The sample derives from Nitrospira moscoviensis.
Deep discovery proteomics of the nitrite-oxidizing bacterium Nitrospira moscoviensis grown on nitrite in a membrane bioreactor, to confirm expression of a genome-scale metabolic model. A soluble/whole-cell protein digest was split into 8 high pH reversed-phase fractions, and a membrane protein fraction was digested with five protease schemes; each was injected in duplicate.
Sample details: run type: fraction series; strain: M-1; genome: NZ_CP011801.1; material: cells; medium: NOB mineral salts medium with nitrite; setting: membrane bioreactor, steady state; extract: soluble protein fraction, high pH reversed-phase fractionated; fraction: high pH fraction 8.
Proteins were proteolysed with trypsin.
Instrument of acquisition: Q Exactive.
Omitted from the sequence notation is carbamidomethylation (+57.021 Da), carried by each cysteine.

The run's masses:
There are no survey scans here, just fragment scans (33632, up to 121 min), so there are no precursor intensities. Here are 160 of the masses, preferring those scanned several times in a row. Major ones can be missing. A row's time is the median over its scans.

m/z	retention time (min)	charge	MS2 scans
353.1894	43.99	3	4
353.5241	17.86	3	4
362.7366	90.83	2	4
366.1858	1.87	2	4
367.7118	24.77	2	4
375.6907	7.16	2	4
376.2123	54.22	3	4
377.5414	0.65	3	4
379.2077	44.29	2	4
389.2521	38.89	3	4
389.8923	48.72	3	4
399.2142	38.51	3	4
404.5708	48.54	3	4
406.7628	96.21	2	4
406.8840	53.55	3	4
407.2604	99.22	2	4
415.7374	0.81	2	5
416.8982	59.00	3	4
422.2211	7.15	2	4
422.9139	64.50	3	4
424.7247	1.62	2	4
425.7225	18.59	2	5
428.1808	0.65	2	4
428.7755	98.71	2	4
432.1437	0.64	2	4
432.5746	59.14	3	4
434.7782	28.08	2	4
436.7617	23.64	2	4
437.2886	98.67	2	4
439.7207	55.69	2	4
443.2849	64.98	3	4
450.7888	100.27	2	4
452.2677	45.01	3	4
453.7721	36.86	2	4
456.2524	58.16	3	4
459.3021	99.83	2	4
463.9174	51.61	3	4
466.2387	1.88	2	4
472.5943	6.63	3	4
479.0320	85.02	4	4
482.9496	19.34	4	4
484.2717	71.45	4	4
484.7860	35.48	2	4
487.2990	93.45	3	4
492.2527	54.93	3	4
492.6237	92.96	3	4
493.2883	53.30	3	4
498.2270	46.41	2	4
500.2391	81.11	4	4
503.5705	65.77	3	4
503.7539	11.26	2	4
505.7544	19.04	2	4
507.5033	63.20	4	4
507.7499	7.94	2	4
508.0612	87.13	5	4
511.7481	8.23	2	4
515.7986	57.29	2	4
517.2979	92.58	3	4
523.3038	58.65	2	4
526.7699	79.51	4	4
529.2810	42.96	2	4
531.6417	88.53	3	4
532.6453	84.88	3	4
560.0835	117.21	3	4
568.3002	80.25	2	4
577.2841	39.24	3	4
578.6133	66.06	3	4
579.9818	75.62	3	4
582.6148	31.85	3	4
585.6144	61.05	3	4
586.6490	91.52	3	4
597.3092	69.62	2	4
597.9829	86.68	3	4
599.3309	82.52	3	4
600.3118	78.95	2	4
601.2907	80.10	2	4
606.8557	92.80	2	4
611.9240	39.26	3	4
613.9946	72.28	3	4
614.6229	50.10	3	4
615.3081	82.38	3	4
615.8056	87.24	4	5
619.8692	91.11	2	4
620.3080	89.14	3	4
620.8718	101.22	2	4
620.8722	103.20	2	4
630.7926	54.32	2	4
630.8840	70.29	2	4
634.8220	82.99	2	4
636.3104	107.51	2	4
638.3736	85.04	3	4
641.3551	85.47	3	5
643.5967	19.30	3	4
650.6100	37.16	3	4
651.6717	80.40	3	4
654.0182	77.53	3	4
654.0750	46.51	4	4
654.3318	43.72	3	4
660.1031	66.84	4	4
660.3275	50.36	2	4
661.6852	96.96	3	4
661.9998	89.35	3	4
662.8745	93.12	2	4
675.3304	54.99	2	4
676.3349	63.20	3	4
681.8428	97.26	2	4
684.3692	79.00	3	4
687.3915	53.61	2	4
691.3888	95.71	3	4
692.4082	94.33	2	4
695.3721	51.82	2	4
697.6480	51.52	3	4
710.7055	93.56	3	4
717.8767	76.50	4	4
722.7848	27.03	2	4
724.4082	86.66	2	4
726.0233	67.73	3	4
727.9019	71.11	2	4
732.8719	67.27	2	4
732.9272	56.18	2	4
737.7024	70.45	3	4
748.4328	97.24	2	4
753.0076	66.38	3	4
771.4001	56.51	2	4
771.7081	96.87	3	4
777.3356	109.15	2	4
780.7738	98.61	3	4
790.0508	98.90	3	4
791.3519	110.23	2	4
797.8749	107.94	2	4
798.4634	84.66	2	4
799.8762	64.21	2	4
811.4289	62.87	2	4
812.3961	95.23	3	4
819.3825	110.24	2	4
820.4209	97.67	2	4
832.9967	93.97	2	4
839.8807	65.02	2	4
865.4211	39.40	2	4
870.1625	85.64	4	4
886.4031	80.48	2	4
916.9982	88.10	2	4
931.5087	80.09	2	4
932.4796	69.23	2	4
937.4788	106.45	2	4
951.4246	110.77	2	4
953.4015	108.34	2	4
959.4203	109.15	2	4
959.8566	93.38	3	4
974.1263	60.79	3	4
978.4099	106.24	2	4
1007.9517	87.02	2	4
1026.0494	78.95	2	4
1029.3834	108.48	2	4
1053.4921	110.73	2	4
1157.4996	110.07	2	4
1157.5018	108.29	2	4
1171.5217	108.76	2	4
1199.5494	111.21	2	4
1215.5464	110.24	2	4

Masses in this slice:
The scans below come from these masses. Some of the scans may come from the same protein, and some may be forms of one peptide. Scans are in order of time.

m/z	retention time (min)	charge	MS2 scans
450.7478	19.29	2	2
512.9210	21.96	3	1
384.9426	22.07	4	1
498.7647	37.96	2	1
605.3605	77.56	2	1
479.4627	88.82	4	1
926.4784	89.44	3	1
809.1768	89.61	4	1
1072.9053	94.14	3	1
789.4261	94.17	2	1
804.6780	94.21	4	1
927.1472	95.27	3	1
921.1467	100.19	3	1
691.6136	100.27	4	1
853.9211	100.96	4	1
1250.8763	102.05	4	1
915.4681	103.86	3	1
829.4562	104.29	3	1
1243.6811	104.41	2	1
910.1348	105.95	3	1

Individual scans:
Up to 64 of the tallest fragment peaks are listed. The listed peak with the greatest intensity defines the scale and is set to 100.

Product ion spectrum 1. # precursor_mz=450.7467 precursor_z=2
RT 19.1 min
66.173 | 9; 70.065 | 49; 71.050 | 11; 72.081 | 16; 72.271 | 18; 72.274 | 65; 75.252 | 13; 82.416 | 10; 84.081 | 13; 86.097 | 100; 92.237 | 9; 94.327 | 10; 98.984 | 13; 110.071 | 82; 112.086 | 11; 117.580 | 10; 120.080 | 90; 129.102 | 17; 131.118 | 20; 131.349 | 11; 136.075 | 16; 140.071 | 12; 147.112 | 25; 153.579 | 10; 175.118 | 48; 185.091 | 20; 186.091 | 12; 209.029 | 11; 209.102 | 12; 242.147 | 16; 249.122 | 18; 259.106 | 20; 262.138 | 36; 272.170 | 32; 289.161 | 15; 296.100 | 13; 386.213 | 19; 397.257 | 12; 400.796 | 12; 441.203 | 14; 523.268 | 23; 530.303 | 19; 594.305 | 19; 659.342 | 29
Best hit: LQEAGIGGR
ID confidence: fairly high
Not ruled out: nothing close
Fragment annotation: 86.10 imm(L/I) | 112.09 imm(R-NH3) | 175.12 y1 | 242.15 b2 | 289.16 y3 | 530.30 y6 | 659.34 y7

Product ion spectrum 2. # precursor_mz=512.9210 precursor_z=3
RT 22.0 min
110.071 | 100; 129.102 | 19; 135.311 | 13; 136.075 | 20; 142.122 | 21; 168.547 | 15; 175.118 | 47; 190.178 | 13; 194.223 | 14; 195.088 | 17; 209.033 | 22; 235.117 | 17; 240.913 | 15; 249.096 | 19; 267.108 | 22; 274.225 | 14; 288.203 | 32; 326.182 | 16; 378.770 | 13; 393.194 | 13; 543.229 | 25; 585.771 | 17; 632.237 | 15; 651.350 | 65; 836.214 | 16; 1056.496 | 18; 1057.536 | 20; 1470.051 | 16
Best hit: LTEHGYGQPHELR
ID confidence: fairly high
Not ruled out: nothing close
Fragment annotation: 110.07 imm(H) | 136.08 imm(Y) | 175.12 y1 | 195.09 int(HG) | 235.12 int(PH) | 267.11 int(EH) | 288.20 y2 | 326.18 y5++ | 651.35 y5

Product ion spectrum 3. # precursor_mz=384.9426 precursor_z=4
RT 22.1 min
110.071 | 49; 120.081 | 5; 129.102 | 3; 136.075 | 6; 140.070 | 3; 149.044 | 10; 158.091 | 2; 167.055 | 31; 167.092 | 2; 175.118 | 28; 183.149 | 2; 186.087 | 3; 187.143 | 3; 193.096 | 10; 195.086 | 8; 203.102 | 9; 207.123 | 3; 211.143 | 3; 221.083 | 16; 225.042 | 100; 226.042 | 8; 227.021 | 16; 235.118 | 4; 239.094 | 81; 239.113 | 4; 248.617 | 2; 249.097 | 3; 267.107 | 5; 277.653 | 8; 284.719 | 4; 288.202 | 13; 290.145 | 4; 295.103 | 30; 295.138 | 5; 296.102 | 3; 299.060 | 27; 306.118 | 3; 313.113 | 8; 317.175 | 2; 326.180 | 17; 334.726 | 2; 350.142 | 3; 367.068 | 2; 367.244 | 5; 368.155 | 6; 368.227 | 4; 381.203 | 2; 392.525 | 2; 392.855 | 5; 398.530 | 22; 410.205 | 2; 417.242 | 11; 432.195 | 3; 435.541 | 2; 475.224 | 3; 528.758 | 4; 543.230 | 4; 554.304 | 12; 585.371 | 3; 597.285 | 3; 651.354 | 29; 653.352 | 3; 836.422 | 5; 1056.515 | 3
Same neutral mass as scan 2, in a different charge state and at about the same time. The peaks in common include scan 2's y1, y2, y5 and y5++.
Best hit: LTEHGYGQPHELR
ID confidence: high
Not ruled out: nothing close
Fragment annotation: 110.07 imm(H) | 136.08 imm(Y) | 158.09 y1-NH3 | 175.12 y1 | 187.14 a2 | 277.65 y4++ | 288.20 y2 | 317.18 y5-H2O++ | 326.18 y5++ | 350.14 int(TEH-H2O) | 368.16 int(TEH) | 381.20 y6-H2O++ | 398.53 y10+++ | 410.21 y7-NH3++ | 417.24 y3 | 475.22 y12+++ | 528.76 y9++ | 554.30 y4 | 597.29 y10++ | 651.35 y5 | 836.42 y7 | 1056.52 y9

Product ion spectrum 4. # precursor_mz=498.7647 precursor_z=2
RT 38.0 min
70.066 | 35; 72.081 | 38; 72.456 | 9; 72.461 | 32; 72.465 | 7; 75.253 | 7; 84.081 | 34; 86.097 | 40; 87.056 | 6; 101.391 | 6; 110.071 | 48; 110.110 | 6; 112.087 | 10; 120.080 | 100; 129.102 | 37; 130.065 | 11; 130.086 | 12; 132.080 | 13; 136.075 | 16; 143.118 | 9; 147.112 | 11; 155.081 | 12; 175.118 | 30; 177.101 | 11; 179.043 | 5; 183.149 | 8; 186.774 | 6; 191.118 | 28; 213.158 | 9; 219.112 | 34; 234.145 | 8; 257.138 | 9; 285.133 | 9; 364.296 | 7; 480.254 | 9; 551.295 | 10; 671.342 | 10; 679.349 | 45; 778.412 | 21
Best hit: FAVGAAYAAR
ID confidence: high
Not ruled out: nothing close
Fragment annotation: 72.08 imm(V) | 112.09 imm(R-NH3) | 120.08 imm(F) | 136.08 imm(Y) | 175.12 y1 | 191.12 a2 | 219.11 b2 | 480.25 y4 | 551.30 y5 | 679.35 y7 | 778.41 y8

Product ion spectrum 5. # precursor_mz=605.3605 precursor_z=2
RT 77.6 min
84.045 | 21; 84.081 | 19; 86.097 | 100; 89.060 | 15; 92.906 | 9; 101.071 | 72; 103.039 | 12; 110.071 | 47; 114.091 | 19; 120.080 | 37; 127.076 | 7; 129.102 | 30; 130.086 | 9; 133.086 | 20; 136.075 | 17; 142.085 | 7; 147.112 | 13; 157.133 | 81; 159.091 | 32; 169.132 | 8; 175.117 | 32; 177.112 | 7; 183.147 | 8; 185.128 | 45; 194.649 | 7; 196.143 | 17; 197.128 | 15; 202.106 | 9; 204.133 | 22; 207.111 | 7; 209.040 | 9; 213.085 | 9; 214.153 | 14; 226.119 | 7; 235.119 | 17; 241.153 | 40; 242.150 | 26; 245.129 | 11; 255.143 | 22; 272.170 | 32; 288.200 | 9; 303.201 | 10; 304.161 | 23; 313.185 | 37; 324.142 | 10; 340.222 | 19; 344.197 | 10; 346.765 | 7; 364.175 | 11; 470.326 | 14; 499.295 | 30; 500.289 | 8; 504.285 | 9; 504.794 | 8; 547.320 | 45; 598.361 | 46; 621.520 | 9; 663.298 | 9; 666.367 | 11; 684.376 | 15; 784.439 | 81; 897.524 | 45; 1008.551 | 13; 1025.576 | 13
Best hit: AIQLWVNLPR
ID confidence: fairly high
Not ruled out: nothing close
Fragment annotation: 84.05 imm(Q-NH3) | 86.10 imm(L/I) | 101.07 imm(Q) | 157.13 a2 | 159.09 imm(W) | 175.12 y1 | 185.13 b2 | 214.15 int(IQ-CO) | 242.15 int(IQ) | 255.14 y2-NH3 | 272.17 y2 | 313.19 b3 | 499.30 y4 | 598.36 y5 | 784.44 y6 | 897.52 y7 | 1008.55 y8-NH3 | 1025.58 y8

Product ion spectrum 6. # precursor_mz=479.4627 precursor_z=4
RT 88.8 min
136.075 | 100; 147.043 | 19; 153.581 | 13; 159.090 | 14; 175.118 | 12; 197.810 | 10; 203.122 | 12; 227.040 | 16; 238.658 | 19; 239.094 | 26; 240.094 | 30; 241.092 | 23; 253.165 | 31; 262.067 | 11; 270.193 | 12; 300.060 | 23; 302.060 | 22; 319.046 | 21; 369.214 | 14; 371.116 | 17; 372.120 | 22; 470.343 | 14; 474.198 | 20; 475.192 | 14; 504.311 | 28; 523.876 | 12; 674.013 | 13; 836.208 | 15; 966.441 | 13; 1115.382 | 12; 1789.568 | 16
Best hit: no confident match

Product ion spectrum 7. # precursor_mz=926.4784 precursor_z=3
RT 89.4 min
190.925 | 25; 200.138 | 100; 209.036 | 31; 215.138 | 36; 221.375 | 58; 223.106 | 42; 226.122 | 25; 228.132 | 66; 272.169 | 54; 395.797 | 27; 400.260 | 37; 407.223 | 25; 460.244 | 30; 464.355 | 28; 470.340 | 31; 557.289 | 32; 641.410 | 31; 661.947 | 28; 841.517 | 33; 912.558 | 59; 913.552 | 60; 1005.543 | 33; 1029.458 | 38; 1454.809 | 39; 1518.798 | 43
Best hit: QVITFDGDGNVLMGM(ox)GTLATVGALKPR
ID confidence: medium
Not ruled out: QVITFDGDGNVLM(ox)GMGTLATVGALKPR (very low)
The site of the modification is ambiguous.
Fragment annotation, assuming the first: 200.14 a2 | 215.14 int(IT) | 228.13 b2 | 272.17 y2 | 400.26 y3 | 841.52 y8 | 912.56 y9 | 1029.46 b10-H2O | 1454.81 y15-CH4SO | 1518.80 y15

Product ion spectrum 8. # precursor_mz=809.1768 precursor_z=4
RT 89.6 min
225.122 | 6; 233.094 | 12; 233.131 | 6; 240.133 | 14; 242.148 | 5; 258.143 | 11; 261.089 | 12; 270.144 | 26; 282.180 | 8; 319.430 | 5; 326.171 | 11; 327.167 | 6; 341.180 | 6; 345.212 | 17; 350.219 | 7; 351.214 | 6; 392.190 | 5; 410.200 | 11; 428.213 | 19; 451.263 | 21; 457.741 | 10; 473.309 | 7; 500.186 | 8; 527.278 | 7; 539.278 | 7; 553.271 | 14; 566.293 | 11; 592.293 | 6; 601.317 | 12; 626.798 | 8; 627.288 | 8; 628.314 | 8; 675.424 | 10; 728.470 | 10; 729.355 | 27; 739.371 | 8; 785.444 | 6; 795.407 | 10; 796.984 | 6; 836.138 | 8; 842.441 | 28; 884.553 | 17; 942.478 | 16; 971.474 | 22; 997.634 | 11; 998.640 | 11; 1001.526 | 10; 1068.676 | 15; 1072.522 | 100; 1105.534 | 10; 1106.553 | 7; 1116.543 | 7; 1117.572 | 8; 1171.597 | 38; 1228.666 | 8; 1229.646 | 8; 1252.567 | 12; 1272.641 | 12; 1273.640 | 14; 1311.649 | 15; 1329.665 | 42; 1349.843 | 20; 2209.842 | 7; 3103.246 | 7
Best hit: IADRPQNFYM(ox)IGSMGNAPAIALGVALAKPTK picked at isotope +2
ID confidence: medium
Not ruled out: IADRPQNFYM(ox)IGSMGN(deam)APAIALGVALAKPTK picked at isotope +1 (very low)
The extra dalton could be deamidation or an isotope peak.
Fragment annotation, assuming the first: 240.13 int(APA) | 242.15 int(ALG) | 258.14 int(IGS) | 282.18 int(PAI) | 345.21 y3 | 473.31 y4 | 553.27 b9++ | 626.80 b10++ | 675.42 y14++ | 728.47 y7 | 795.41 b7 | 884.55 y9 | 942.48 b8 | 997.63 y10 | 998.64 y10 13C | 1068.68 y11 | 1105.53 b9 | 1252.57 b10 | 1349.84 y14

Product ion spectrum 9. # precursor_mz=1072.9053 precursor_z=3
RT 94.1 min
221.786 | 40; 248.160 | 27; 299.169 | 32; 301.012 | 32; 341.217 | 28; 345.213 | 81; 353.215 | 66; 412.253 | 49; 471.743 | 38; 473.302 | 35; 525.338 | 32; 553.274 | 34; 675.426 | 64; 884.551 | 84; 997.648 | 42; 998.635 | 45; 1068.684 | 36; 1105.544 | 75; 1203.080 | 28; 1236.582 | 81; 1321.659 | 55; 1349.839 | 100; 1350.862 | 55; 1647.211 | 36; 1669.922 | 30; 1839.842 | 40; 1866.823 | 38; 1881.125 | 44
Best hit: IADRPQNFYMIGSMGNAPAIALGVALAKPTK picked at isotope +1
ID confidence: fairly high
Not ruled out: nothing close
Fragment annotation: 248.16 y2 | 341.22 int(ALGV) | 345.21 y3 | 353.22 int(APAI) | 471.74 b8++ | 473.30 y4 | 553.27 b9++ | 675.43 y14++ | 884.55 y9 | 997.65 y10 | 1068.68 y11 | 1105.54 b9 | 1236.58 b10 | 1349.84 y14

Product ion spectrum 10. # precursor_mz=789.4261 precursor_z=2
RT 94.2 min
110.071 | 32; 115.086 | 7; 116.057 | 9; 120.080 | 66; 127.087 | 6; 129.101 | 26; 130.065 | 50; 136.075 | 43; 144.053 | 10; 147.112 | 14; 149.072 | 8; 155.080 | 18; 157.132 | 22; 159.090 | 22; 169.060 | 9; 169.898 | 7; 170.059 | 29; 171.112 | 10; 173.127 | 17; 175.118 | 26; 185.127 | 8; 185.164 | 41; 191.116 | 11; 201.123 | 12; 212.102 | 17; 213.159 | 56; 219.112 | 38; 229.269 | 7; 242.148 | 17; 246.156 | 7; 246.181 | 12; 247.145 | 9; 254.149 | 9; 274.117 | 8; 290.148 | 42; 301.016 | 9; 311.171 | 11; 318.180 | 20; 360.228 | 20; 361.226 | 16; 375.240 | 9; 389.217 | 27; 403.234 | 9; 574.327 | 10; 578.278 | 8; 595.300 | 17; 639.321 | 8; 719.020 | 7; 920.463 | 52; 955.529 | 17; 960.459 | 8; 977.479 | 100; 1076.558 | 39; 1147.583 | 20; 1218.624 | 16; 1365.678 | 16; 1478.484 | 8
Best hit: IVFAAVGPVEFCLR
ID confidence: high
Not ruled out: nothing close
Fragment annotation: 120.08 imm(F) | 127.09 int(GP-CO) | 155.08 int(GP) | 171.11 int(AV) | 175.12 y1 | 185.16 a2 | 191.12 int(FA-CO) | 213.16 b2 | 219.11 int(FA) | 242.15 int(AAV) | 247.15 int(VF) | 254.15 int(VGP) | 290.15 int(FAA) | 318.18 int(VFA) | 360.23 b3 | 389.22 int(VFAA) | 578.28 y4-NH3 | 595.30 y4 | 920.46 y7 | 960.46 y8-NH3 | 977.48 y8 | 1076.56 y9 | 1147.58 y10 | 1218.62 y11 | 1365.68 y12

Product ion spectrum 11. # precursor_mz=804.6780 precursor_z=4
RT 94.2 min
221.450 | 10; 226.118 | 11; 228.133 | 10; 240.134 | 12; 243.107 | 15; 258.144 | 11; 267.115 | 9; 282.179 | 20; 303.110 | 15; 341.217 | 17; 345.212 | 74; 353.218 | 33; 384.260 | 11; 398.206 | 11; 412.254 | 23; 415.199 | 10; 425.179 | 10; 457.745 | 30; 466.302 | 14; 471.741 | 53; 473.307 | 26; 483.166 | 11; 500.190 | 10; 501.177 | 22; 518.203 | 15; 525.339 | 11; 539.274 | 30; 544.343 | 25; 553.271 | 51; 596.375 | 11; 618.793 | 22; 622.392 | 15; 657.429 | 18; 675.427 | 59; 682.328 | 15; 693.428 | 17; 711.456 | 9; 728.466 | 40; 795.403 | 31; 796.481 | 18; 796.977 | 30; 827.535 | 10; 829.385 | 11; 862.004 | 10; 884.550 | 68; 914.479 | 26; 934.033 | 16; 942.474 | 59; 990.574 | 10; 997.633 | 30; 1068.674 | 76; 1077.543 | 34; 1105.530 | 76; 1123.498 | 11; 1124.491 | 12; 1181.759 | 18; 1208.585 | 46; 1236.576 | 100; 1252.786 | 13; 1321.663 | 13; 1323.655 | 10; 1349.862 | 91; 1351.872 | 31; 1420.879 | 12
Best hit: IADRPQNFYMIGSMGNAPAIALGVALAKPTK
ID confidence: high
Not ruled out: nothing close
Fragment annotation: 226.12 int(PQ) | 228.13 int(GVA) | 240.13 int(APA) | 243.11 int(QN) | 258.14 int(IGS) | 282.18 int(PAI) | 303.11 int(MGN) | 341.22 int(ALGV) | 345.21 y3 | 353.22 int(APAI) | 384.26 int(ALAK) | 398.21 b7++ | 425.18 int(NFY) | 466.30 int(PAIAL) | 471.74 b8++ | 473.31 y4 | 544.34 y5 | 553.27 b9++ | 618.79 b10++ | 657.43 y6 | 675.43 y14++ | 728.47 y7 | 795.40 b7 | 796.48 y17++ | 796.98 y17++ 13C | 827.54 y8 | 862.00 y18++ | 884.55 y9 | 914.48 a8 | 934.03 y20++ | 942.47 b8 | 990.57 y21++ | 997.63 y10 | 1068.67 y11 | 1077.54 a9 | 1105.53 b9 | 1181.76 y12 | 1208.59 a10 | 1236.58 b10 | 1252.79 y13 | 1349.86 y14 | 1420.88 y15

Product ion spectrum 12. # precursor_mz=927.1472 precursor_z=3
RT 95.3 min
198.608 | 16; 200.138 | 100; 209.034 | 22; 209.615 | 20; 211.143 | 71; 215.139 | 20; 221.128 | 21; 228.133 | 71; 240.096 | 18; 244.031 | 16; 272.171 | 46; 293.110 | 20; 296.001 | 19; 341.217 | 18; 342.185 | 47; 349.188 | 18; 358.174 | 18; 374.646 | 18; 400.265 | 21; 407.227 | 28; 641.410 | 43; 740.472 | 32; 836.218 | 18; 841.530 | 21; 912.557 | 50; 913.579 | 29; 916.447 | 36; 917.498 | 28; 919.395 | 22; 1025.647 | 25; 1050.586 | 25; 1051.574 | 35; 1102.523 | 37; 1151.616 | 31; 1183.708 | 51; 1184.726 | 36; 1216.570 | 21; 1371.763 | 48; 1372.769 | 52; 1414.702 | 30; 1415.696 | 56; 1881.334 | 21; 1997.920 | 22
Best hit: QVITFDGDGNVLM(ox)GMGTLATVGALKPR picked at isotope +2
ID confidence: fairly high
Not ruled out: nothing close
Fragment annotation: 200.14 a2 | 228.13 b2 | 272.17 y2 | 341.22 b3 | 400.27 y3 | 641.41 y6 | 740.47 y7 | 841.53 y8 | 912.56 y9 | 1025.65 y10 | 1183.71 y12 | 1371.76 y14 | 1372.77 y14 13C

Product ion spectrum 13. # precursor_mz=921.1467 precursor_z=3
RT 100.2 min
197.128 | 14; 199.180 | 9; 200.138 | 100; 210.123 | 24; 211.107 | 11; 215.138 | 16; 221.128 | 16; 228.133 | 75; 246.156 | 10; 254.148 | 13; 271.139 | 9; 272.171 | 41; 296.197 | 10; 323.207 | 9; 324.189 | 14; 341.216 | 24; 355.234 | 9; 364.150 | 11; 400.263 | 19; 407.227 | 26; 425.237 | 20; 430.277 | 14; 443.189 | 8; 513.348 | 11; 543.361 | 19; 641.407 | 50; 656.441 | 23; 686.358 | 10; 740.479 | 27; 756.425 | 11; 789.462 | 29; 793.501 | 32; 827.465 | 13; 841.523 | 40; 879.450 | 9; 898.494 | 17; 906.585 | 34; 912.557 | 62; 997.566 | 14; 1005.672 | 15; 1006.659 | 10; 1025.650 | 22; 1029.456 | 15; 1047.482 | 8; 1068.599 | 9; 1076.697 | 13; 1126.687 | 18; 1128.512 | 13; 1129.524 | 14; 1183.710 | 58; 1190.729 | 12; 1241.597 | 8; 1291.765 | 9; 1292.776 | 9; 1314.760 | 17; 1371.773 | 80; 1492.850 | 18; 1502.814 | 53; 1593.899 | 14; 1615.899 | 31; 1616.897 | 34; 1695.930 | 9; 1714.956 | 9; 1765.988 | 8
Best hit: QVITFDGDGNVLMGMGTLATVGALKPR
ID confidence: high
Not ruled out: nothing close
Fragment annotation: 197.13 int(IT-H2O) | 200.14 a2 | 210.12 b2-H2O | 211.11 b2-NH3 | 215.14 int(IT) | 228.13 b2 | 271.14 int(GNV) | 272.17 y2 | 323.21 b3-H2O | 324.19 b3-NH3 | 341.22 b3 | 364.15 int(TFD) | 400.26 y3 | 425.24 b4-NH3 | 513.35 y4 | 641.41 y6 | 686.36 b6-H2O | 740.48 y7 | 841.52 y8 | 912.56 y9 | 1025.65 y10 | 1029.46 b10-H2O | 1047.48 b10 | 1126.69 y11 | 1128.51 b11-H2O | 1129.52 b11-NH3 | 1183.71 y12 | 1241.60 b12-H2O | 1314.76 y13 | 1371.77 y14 | 1502.81 y15 | 1615.90 y16 | 1616.90 y16 13C | 1714.96 y17

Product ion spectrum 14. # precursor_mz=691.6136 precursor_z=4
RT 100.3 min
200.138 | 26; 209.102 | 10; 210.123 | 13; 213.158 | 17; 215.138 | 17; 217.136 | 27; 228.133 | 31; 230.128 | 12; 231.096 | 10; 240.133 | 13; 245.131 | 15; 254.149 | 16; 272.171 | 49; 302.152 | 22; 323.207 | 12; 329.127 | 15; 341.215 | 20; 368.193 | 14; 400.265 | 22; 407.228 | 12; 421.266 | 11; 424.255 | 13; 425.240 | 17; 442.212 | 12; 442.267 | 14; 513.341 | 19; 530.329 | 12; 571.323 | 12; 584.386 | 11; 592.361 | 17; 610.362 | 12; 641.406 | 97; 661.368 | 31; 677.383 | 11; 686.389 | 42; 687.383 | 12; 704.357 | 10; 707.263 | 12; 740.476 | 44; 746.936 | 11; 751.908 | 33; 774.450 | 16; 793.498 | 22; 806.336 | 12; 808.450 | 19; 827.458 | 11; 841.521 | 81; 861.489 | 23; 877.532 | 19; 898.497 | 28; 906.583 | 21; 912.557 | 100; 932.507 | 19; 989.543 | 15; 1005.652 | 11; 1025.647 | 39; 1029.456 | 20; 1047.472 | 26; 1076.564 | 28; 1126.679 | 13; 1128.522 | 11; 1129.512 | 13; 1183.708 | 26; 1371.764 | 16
Best hit: QVITFDGDGNVLMGMGTLATVGALKPR picked at isotope +2
ID confidence: high
Not ruled out: nothing close
Fragment annotation: 200.14 a2 | 210.12 b2-H2O | 213.16 int(VI) | 215.14 int(IT) | 217.14 int(LM-CO) | 228.13 b2 | 245.13 int(LM) | 272.17 y2 | 302.15 int(LMG) | 323.21 b3-H2O | 341.22 b3 | 400.27 y3 | 421.27 y8++ | 424.26 b4-H2O | 425.24 b4-NH3 | 442.27 b4 | 513.34 y4 | 571.32 b5-H2O | 584.39 y5 | 592.36 y12++ | 641.41 y6 | 677.38 y14-H2O++ | 686.39 y14++ | 704.36 b6 | 740.48 y7 | 751.91 y15++ | 808.45 y16++ | 841.52 y8 | 912.56 y9 | 1025.65 y10 | 1029.46 b10-H2O | 1047.47 b10 | 1126.68 y11 | 1128.52 b11-H2O | 1129.51 b11-NH3 | 1183.71 y12 | 1371.76 y14

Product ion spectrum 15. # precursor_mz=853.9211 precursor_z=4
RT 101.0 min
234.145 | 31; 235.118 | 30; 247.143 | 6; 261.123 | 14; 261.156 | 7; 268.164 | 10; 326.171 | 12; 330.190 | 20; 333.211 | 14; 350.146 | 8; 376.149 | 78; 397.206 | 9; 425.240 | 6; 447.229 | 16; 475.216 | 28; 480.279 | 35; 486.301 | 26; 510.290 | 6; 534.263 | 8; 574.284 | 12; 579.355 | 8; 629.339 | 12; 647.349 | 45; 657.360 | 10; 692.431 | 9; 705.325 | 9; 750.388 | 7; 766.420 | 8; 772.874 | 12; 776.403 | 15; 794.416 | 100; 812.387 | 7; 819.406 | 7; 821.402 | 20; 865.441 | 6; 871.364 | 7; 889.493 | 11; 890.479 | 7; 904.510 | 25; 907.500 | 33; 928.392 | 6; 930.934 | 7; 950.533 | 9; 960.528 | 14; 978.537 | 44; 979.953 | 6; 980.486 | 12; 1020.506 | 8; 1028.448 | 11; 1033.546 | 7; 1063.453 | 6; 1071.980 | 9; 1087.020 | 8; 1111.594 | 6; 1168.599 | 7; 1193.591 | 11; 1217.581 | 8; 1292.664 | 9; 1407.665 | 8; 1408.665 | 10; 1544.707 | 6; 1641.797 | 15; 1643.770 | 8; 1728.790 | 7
Best hit: HPLGELFIAPYDVVMSPHDVCEPDLVFVSK picked at isotope +2
ID confidence: high
Not ruled out: nothing close
Fragment annotation: 234.15 y2 | 235.12 b2 | 247.14 int(VF) | 261.12 int(PY) | 261.16 int(LF) | 268.16 int(PLG) | 326.17 int(PDL) | 330.19 b3-H2O | 333.21 y3 | 350.15 int(PHD) | 376.15 int(PYD) | 397.21 int(PLGE) | 425.24 int(PDLV) | 475.22 int(PYDV) | 480.28 y4 | 510.29 int(PLGEL) | 534.26 b5 | 574.28 int(PYDVV) | 579.36 y5 | 629.34 b6-H2O | 647.35 b6 | 657.36 int(PLGELF) | 692.43 y6 | 705.33 int(PYDVVM) | 766.42 a7 | 772.87 y13++ | 776.40 b14++ | 794.42 b7 | 812.39 y14-H2O++ | 821.40 y14++ | 889.49 b8-H2O | 904.51 y8 | 907.50 b8 | 960.53 b9-H2O | 978.54 b9 | 979.95 y17++ | 1020.51 y18-H2O++ | 1033.55 y9 | 1087.02 y19++ | 1193.59 y10 | 1292.66 y11 | 1407.67 y12 | 1408.67 y12 13C | 1641.80 y14

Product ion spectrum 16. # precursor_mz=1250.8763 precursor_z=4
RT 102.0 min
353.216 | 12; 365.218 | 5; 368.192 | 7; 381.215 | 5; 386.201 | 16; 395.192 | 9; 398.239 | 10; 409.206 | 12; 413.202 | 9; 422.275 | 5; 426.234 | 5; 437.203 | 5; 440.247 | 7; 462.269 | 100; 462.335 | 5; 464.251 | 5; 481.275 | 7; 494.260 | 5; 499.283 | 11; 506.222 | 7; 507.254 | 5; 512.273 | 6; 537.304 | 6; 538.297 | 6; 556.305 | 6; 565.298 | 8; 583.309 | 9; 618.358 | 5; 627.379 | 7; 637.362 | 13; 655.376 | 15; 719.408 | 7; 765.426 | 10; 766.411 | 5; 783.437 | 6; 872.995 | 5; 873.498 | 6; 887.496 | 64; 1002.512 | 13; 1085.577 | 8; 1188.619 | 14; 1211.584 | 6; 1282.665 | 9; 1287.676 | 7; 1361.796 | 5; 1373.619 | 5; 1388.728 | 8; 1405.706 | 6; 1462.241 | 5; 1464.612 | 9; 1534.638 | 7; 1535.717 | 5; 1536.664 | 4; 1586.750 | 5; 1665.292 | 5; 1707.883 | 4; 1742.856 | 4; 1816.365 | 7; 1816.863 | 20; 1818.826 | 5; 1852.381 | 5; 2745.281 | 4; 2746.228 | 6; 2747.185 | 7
Best hit: unknown

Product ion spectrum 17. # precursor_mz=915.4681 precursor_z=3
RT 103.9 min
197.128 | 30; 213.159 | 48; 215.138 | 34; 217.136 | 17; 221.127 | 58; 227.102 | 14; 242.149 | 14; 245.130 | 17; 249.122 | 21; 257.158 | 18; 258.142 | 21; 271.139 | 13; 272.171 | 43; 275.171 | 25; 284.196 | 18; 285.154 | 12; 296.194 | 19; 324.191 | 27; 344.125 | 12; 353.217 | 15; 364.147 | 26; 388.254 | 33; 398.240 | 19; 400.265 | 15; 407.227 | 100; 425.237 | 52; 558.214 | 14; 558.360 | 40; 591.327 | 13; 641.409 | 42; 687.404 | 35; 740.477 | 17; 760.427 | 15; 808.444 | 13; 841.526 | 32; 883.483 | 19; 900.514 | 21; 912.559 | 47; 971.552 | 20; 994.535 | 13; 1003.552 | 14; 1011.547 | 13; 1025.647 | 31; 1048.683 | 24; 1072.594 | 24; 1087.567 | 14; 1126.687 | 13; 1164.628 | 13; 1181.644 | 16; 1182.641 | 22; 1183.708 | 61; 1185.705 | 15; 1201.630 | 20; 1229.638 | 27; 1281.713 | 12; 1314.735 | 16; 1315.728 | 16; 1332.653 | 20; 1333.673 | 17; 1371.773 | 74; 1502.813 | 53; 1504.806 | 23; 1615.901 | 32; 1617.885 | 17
Against scan 13, the neutral mass is about 17.04 Da lighter. The peaks in common include that scan's y9, y10, y11, y12, y13, y14, y15 and y16.
Best hit: (pyro)-QVITFDGDGNVLMGMGTLATVGALKPR
ID confidence: high
Not ruled out: nothing close
Fragment annotation: 197.13 int(IT-H2O) | 213.16 int(VI) | 215.14 int(IT) | 217.14 int(LM-CO) | 221.13 int(TF-CO) | 242.15 int(GAL) | 245.13 int(LM) | 249.12 int(TF) | 258.14 int(TVG) | 271.14 int(GNV) | 272.17 y2 | 296.19 a3 | 324.19 b3 | 364.15 int(TFD) | 400.27 y3 | 407.23 b4-H2O | 425.24 b4 | 641.41 y6 | 740.48 y7 | 808.44 y16++ | 841.53 y8 | 912.56 y9 | 1025.65 y10 | 1126.69 y11 | 1183.71 y12 | 1314.74 y13 | 1315.73 y13 13C | 1371.77 y14 | 1502.81 y15 | 1615.90 y16

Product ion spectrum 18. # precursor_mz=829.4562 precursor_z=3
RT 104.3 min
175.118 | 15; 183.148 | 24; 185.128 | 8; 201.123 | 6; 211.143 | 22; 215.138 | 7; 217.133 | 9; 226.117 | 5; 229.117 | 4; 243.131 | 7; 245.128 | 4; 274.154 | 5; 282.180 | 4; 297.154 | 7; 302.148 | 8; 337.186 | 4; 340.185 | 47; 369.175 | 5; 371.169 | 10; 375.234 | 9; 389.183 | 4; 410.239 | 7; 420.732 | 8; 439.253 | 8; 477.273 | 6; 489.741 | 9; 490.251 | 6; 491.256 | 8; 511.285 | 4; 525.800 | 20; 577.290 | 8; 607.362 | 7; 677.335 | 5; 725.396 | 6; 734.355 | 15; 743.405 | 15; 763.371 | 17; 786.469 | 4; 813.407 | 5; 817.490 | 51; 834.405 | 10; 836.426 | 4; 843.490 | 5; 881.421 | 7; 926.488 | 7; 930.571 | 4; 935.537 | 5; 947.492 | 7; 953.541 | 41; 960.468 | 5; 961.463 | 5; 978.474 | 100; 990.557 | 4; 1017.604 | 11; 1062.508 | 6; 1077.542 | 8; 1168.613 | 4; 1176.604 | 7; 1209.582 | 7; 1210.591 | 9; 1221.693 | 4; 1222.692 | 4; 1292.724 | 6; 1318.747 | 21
Best hit: LEPGAALTSSQLPGFSLPLATLFR
ID confidence: fairly high
Not ruled out: nothing close
Fragment annotation: 175.12 y1 | 215.14 a2 | 226.12 int(PGA) | 243.13 b2 | 282.18 int(PLA) | 297.15 int(PGAA) | 302.15 int(PGF) | 340.19 b3 | 389.18 int(PGFS) | 410.24 int(PGAAL) | 511.29 int(PGAALT) | 817.49 y7 | 930.57 y8 | 1017.60 y9 | 1168.61 b12 | 1221.69 y11 | 1222.69 y11 13C | 1318.75 y12

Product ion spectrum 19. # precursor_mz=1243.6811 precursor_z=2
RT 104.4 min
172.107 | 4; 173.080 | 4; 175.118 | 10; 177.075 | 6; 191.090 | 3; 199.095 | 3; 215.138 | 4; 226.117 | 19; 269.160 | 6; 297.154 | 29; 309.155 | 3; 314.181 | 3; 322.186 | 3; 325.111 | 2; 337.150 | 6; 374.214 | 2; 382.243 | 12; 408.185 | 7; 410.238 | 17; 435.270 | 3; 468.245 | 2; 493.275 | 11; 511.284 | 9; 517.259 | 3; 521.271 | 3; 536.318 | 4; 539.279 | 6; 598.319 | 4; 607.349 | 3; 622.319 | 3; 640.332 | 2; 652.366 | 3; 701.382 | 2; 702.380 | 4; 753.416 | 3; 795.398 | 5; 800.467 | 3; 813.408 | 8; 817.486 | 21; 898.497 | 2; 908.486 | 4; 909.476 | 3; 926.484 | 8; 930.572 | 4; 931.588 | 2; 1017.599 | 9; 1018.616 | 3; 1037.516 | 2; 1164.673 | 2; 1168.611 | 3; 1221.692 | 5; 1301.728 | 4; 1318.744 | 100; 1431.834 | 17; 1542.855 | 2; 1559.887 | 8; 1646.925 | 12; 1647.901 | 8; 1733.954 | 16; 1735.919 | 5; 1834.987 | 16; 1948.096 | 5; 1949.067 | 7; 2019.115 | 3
Same neutral mass as scan 18, in a different charge state and at about the same time. The peaks in common include scan 18's b12, y1, y7, y8, y9, y11 and y12.
Best hit: LEPGAALTSSQLPGFSLPLATLFR
ID confidence: high
Not ruled out: nothing close
Fragment annotation: 175.12 y1 | 215.14 a2 | 226.12 int(PGA) | 297.15 int(PGAA) | 322.19 y2 | 410.24 int(PGAAL) | 435.27 y3 | 468.25 b5 | 511.28 a6 | 521.27 b6-H2O | 536.32 y4 | 539.28 b6 | 607.35 y5 | 652.37 b7 | 753.42 b8 | 800.47 y7-NH3 | 817.49 y7 | 909.48 b10-H2O | 930.57 y8 | 1017.60 y9 | 1037.52 b11-H2O | 1164.67 y10 | 1168.61 b12 | 1221.69 y11 | 1301.73 y12-NH3 | 1318.74 y12 | 1431.83 y13 | 1542.86 y14-NH3 | 1559.89 y14 | 1646.93 y15 | 1733.95 y16 | 1834.99 y17 | 1948.10 y18 | 2019.12 y19

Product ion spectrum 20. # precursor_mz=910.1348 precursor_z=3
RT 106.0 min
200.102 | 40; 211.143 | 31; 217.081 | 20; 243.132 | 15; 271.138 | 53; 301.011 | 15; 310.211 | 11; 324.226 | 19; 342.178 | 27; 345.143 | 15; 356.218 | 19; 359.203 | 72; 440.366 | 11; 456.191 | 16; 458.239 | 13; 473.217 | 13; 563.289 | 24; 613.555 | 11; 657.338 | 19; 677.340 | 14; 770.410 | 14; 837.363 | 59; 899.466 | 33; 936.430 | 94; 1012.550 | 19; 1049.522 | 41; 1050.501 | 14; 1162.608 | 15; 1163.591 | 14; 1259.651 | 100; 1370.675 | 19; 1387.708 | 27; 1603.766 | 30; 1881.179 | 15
Best hit: AQAMAALLELITDQPLIVCNGFPSR
ID confidence: fairly high
Not ruled out: nothing close
Fragment annotation: 200.10 b2 | 211.14 int(PL) | 217.08 int(TD) | 243.13 int(LE) | 271.14 b3 | 324.23 int(PLI) | 342.18 y3-NH3 | 356.22 int(LLE) | 359.20 y3 | 456.19 b5-NH3 | 473.22 b5 | 563.29 y5 | 657.34 b7 | 677.34 y6 | 770.41 b8 | 837.36 y7 | 899.47 b9 | 936.43 y8 | 1012.55 b10 | 1049.52 y9 | 1162.61 y10 | 1259.65 y11 | 1370.68 y12-NH3 | 1387.71 y12 | 1603.77 y14

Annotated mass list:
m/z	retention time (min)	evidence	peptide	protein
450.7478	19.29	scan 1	LQEAGIGGR	cas6
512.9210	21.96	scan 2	LTEHGYGQPHELR	Putative restriction endonuclease domain-containing protein (A0A0K2GFC9)
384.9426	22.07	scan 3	LTEHGYGQPHELR	Putative restriction endonuclease domain-containing protein (A0A0K2GFC9)
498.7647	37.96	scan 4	FAVGAAYAAR	surE
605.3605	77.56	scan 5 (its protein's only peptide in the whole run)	AIQLWVNLPR	Putative Quercetin 2,3-dioxygenase (A0A0K2G6A6) (rests on one peptide)
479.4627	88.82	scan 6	not assigned	-
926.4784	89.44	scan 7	QVITFDGDGNVLMGM(ox)GTLATVGALKPR (site uncertain)	comE
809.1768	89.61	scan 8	IADRPQNFYM(ox)IGSMGNAPAIALGVALAKPTK picked at isotope +2 (uncertain)	comE
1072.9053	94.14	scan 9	IADRPQNFYMIGSMGNAPAIALGVALAKPTK picked at isotope +1	comE
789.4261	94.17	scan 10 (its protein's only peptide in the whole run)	IVFAAVGPVEFCLR	Uncharacterized protein (A0A0K2G9K0) (rests on one peptide)
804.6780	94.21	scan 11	IADRPQNFYMIGSMGNAPAIALGVALAKPTK	comE
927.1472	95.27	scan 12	QVITFDGDGNVLM(ox)GMGTLATVGALKPR picked at isotope +2	comE
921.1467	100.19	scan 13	QVITFDGDGNVLMGMGTLATVGALKPR	comE
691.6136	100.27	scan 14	QVITFDGDGNVLMGMGTLATVGALKPR picked at isotope +2	comE
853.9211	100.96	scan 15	HPLGELFIAPYDVVMSPHDVCEPDLVFVSK picked at isotope +2	Putative restriction endonuclease domain-containing protein (A0A0K2GFC9)
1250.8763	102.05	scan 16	not assigned	-
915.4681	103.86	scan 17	(pyro)-QVITFDGDGNVLMGMGTLATVGALKPR	comE
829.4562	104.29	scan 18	LEPGAALTSSQLPGFSLPLATLFR	Putative restriction endonuclease domain-containing protein (A0A0K2GFC9)
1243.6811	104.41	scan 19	LEPGAALTSSQLPGFSLPLATLFR	Putative restriction endonuclease domain-containing protein (A0A0K2GFC9)
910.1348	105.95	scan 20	AQAMAALLELITDQPLIVCNGFPSR	comE

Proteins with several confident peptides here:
- Scans 2, 3, 15, 18 and 19: 3 peptides of Putative restriction endonuclease domain-containing protein (NITMOv2_3269, A0A0K2GFC9). These scans cover residues 58-87 and 148-184 of its 184 residues.
- Scans 7, 8, 9, 11, 12, 13, 14, 17 and 20: 3 peptides of Sulfopyruvate decarboxylase, beta subunit (comE, A0A0K2G7V5). These scans cover residues 12-36 and 41-98 of its 192 residues.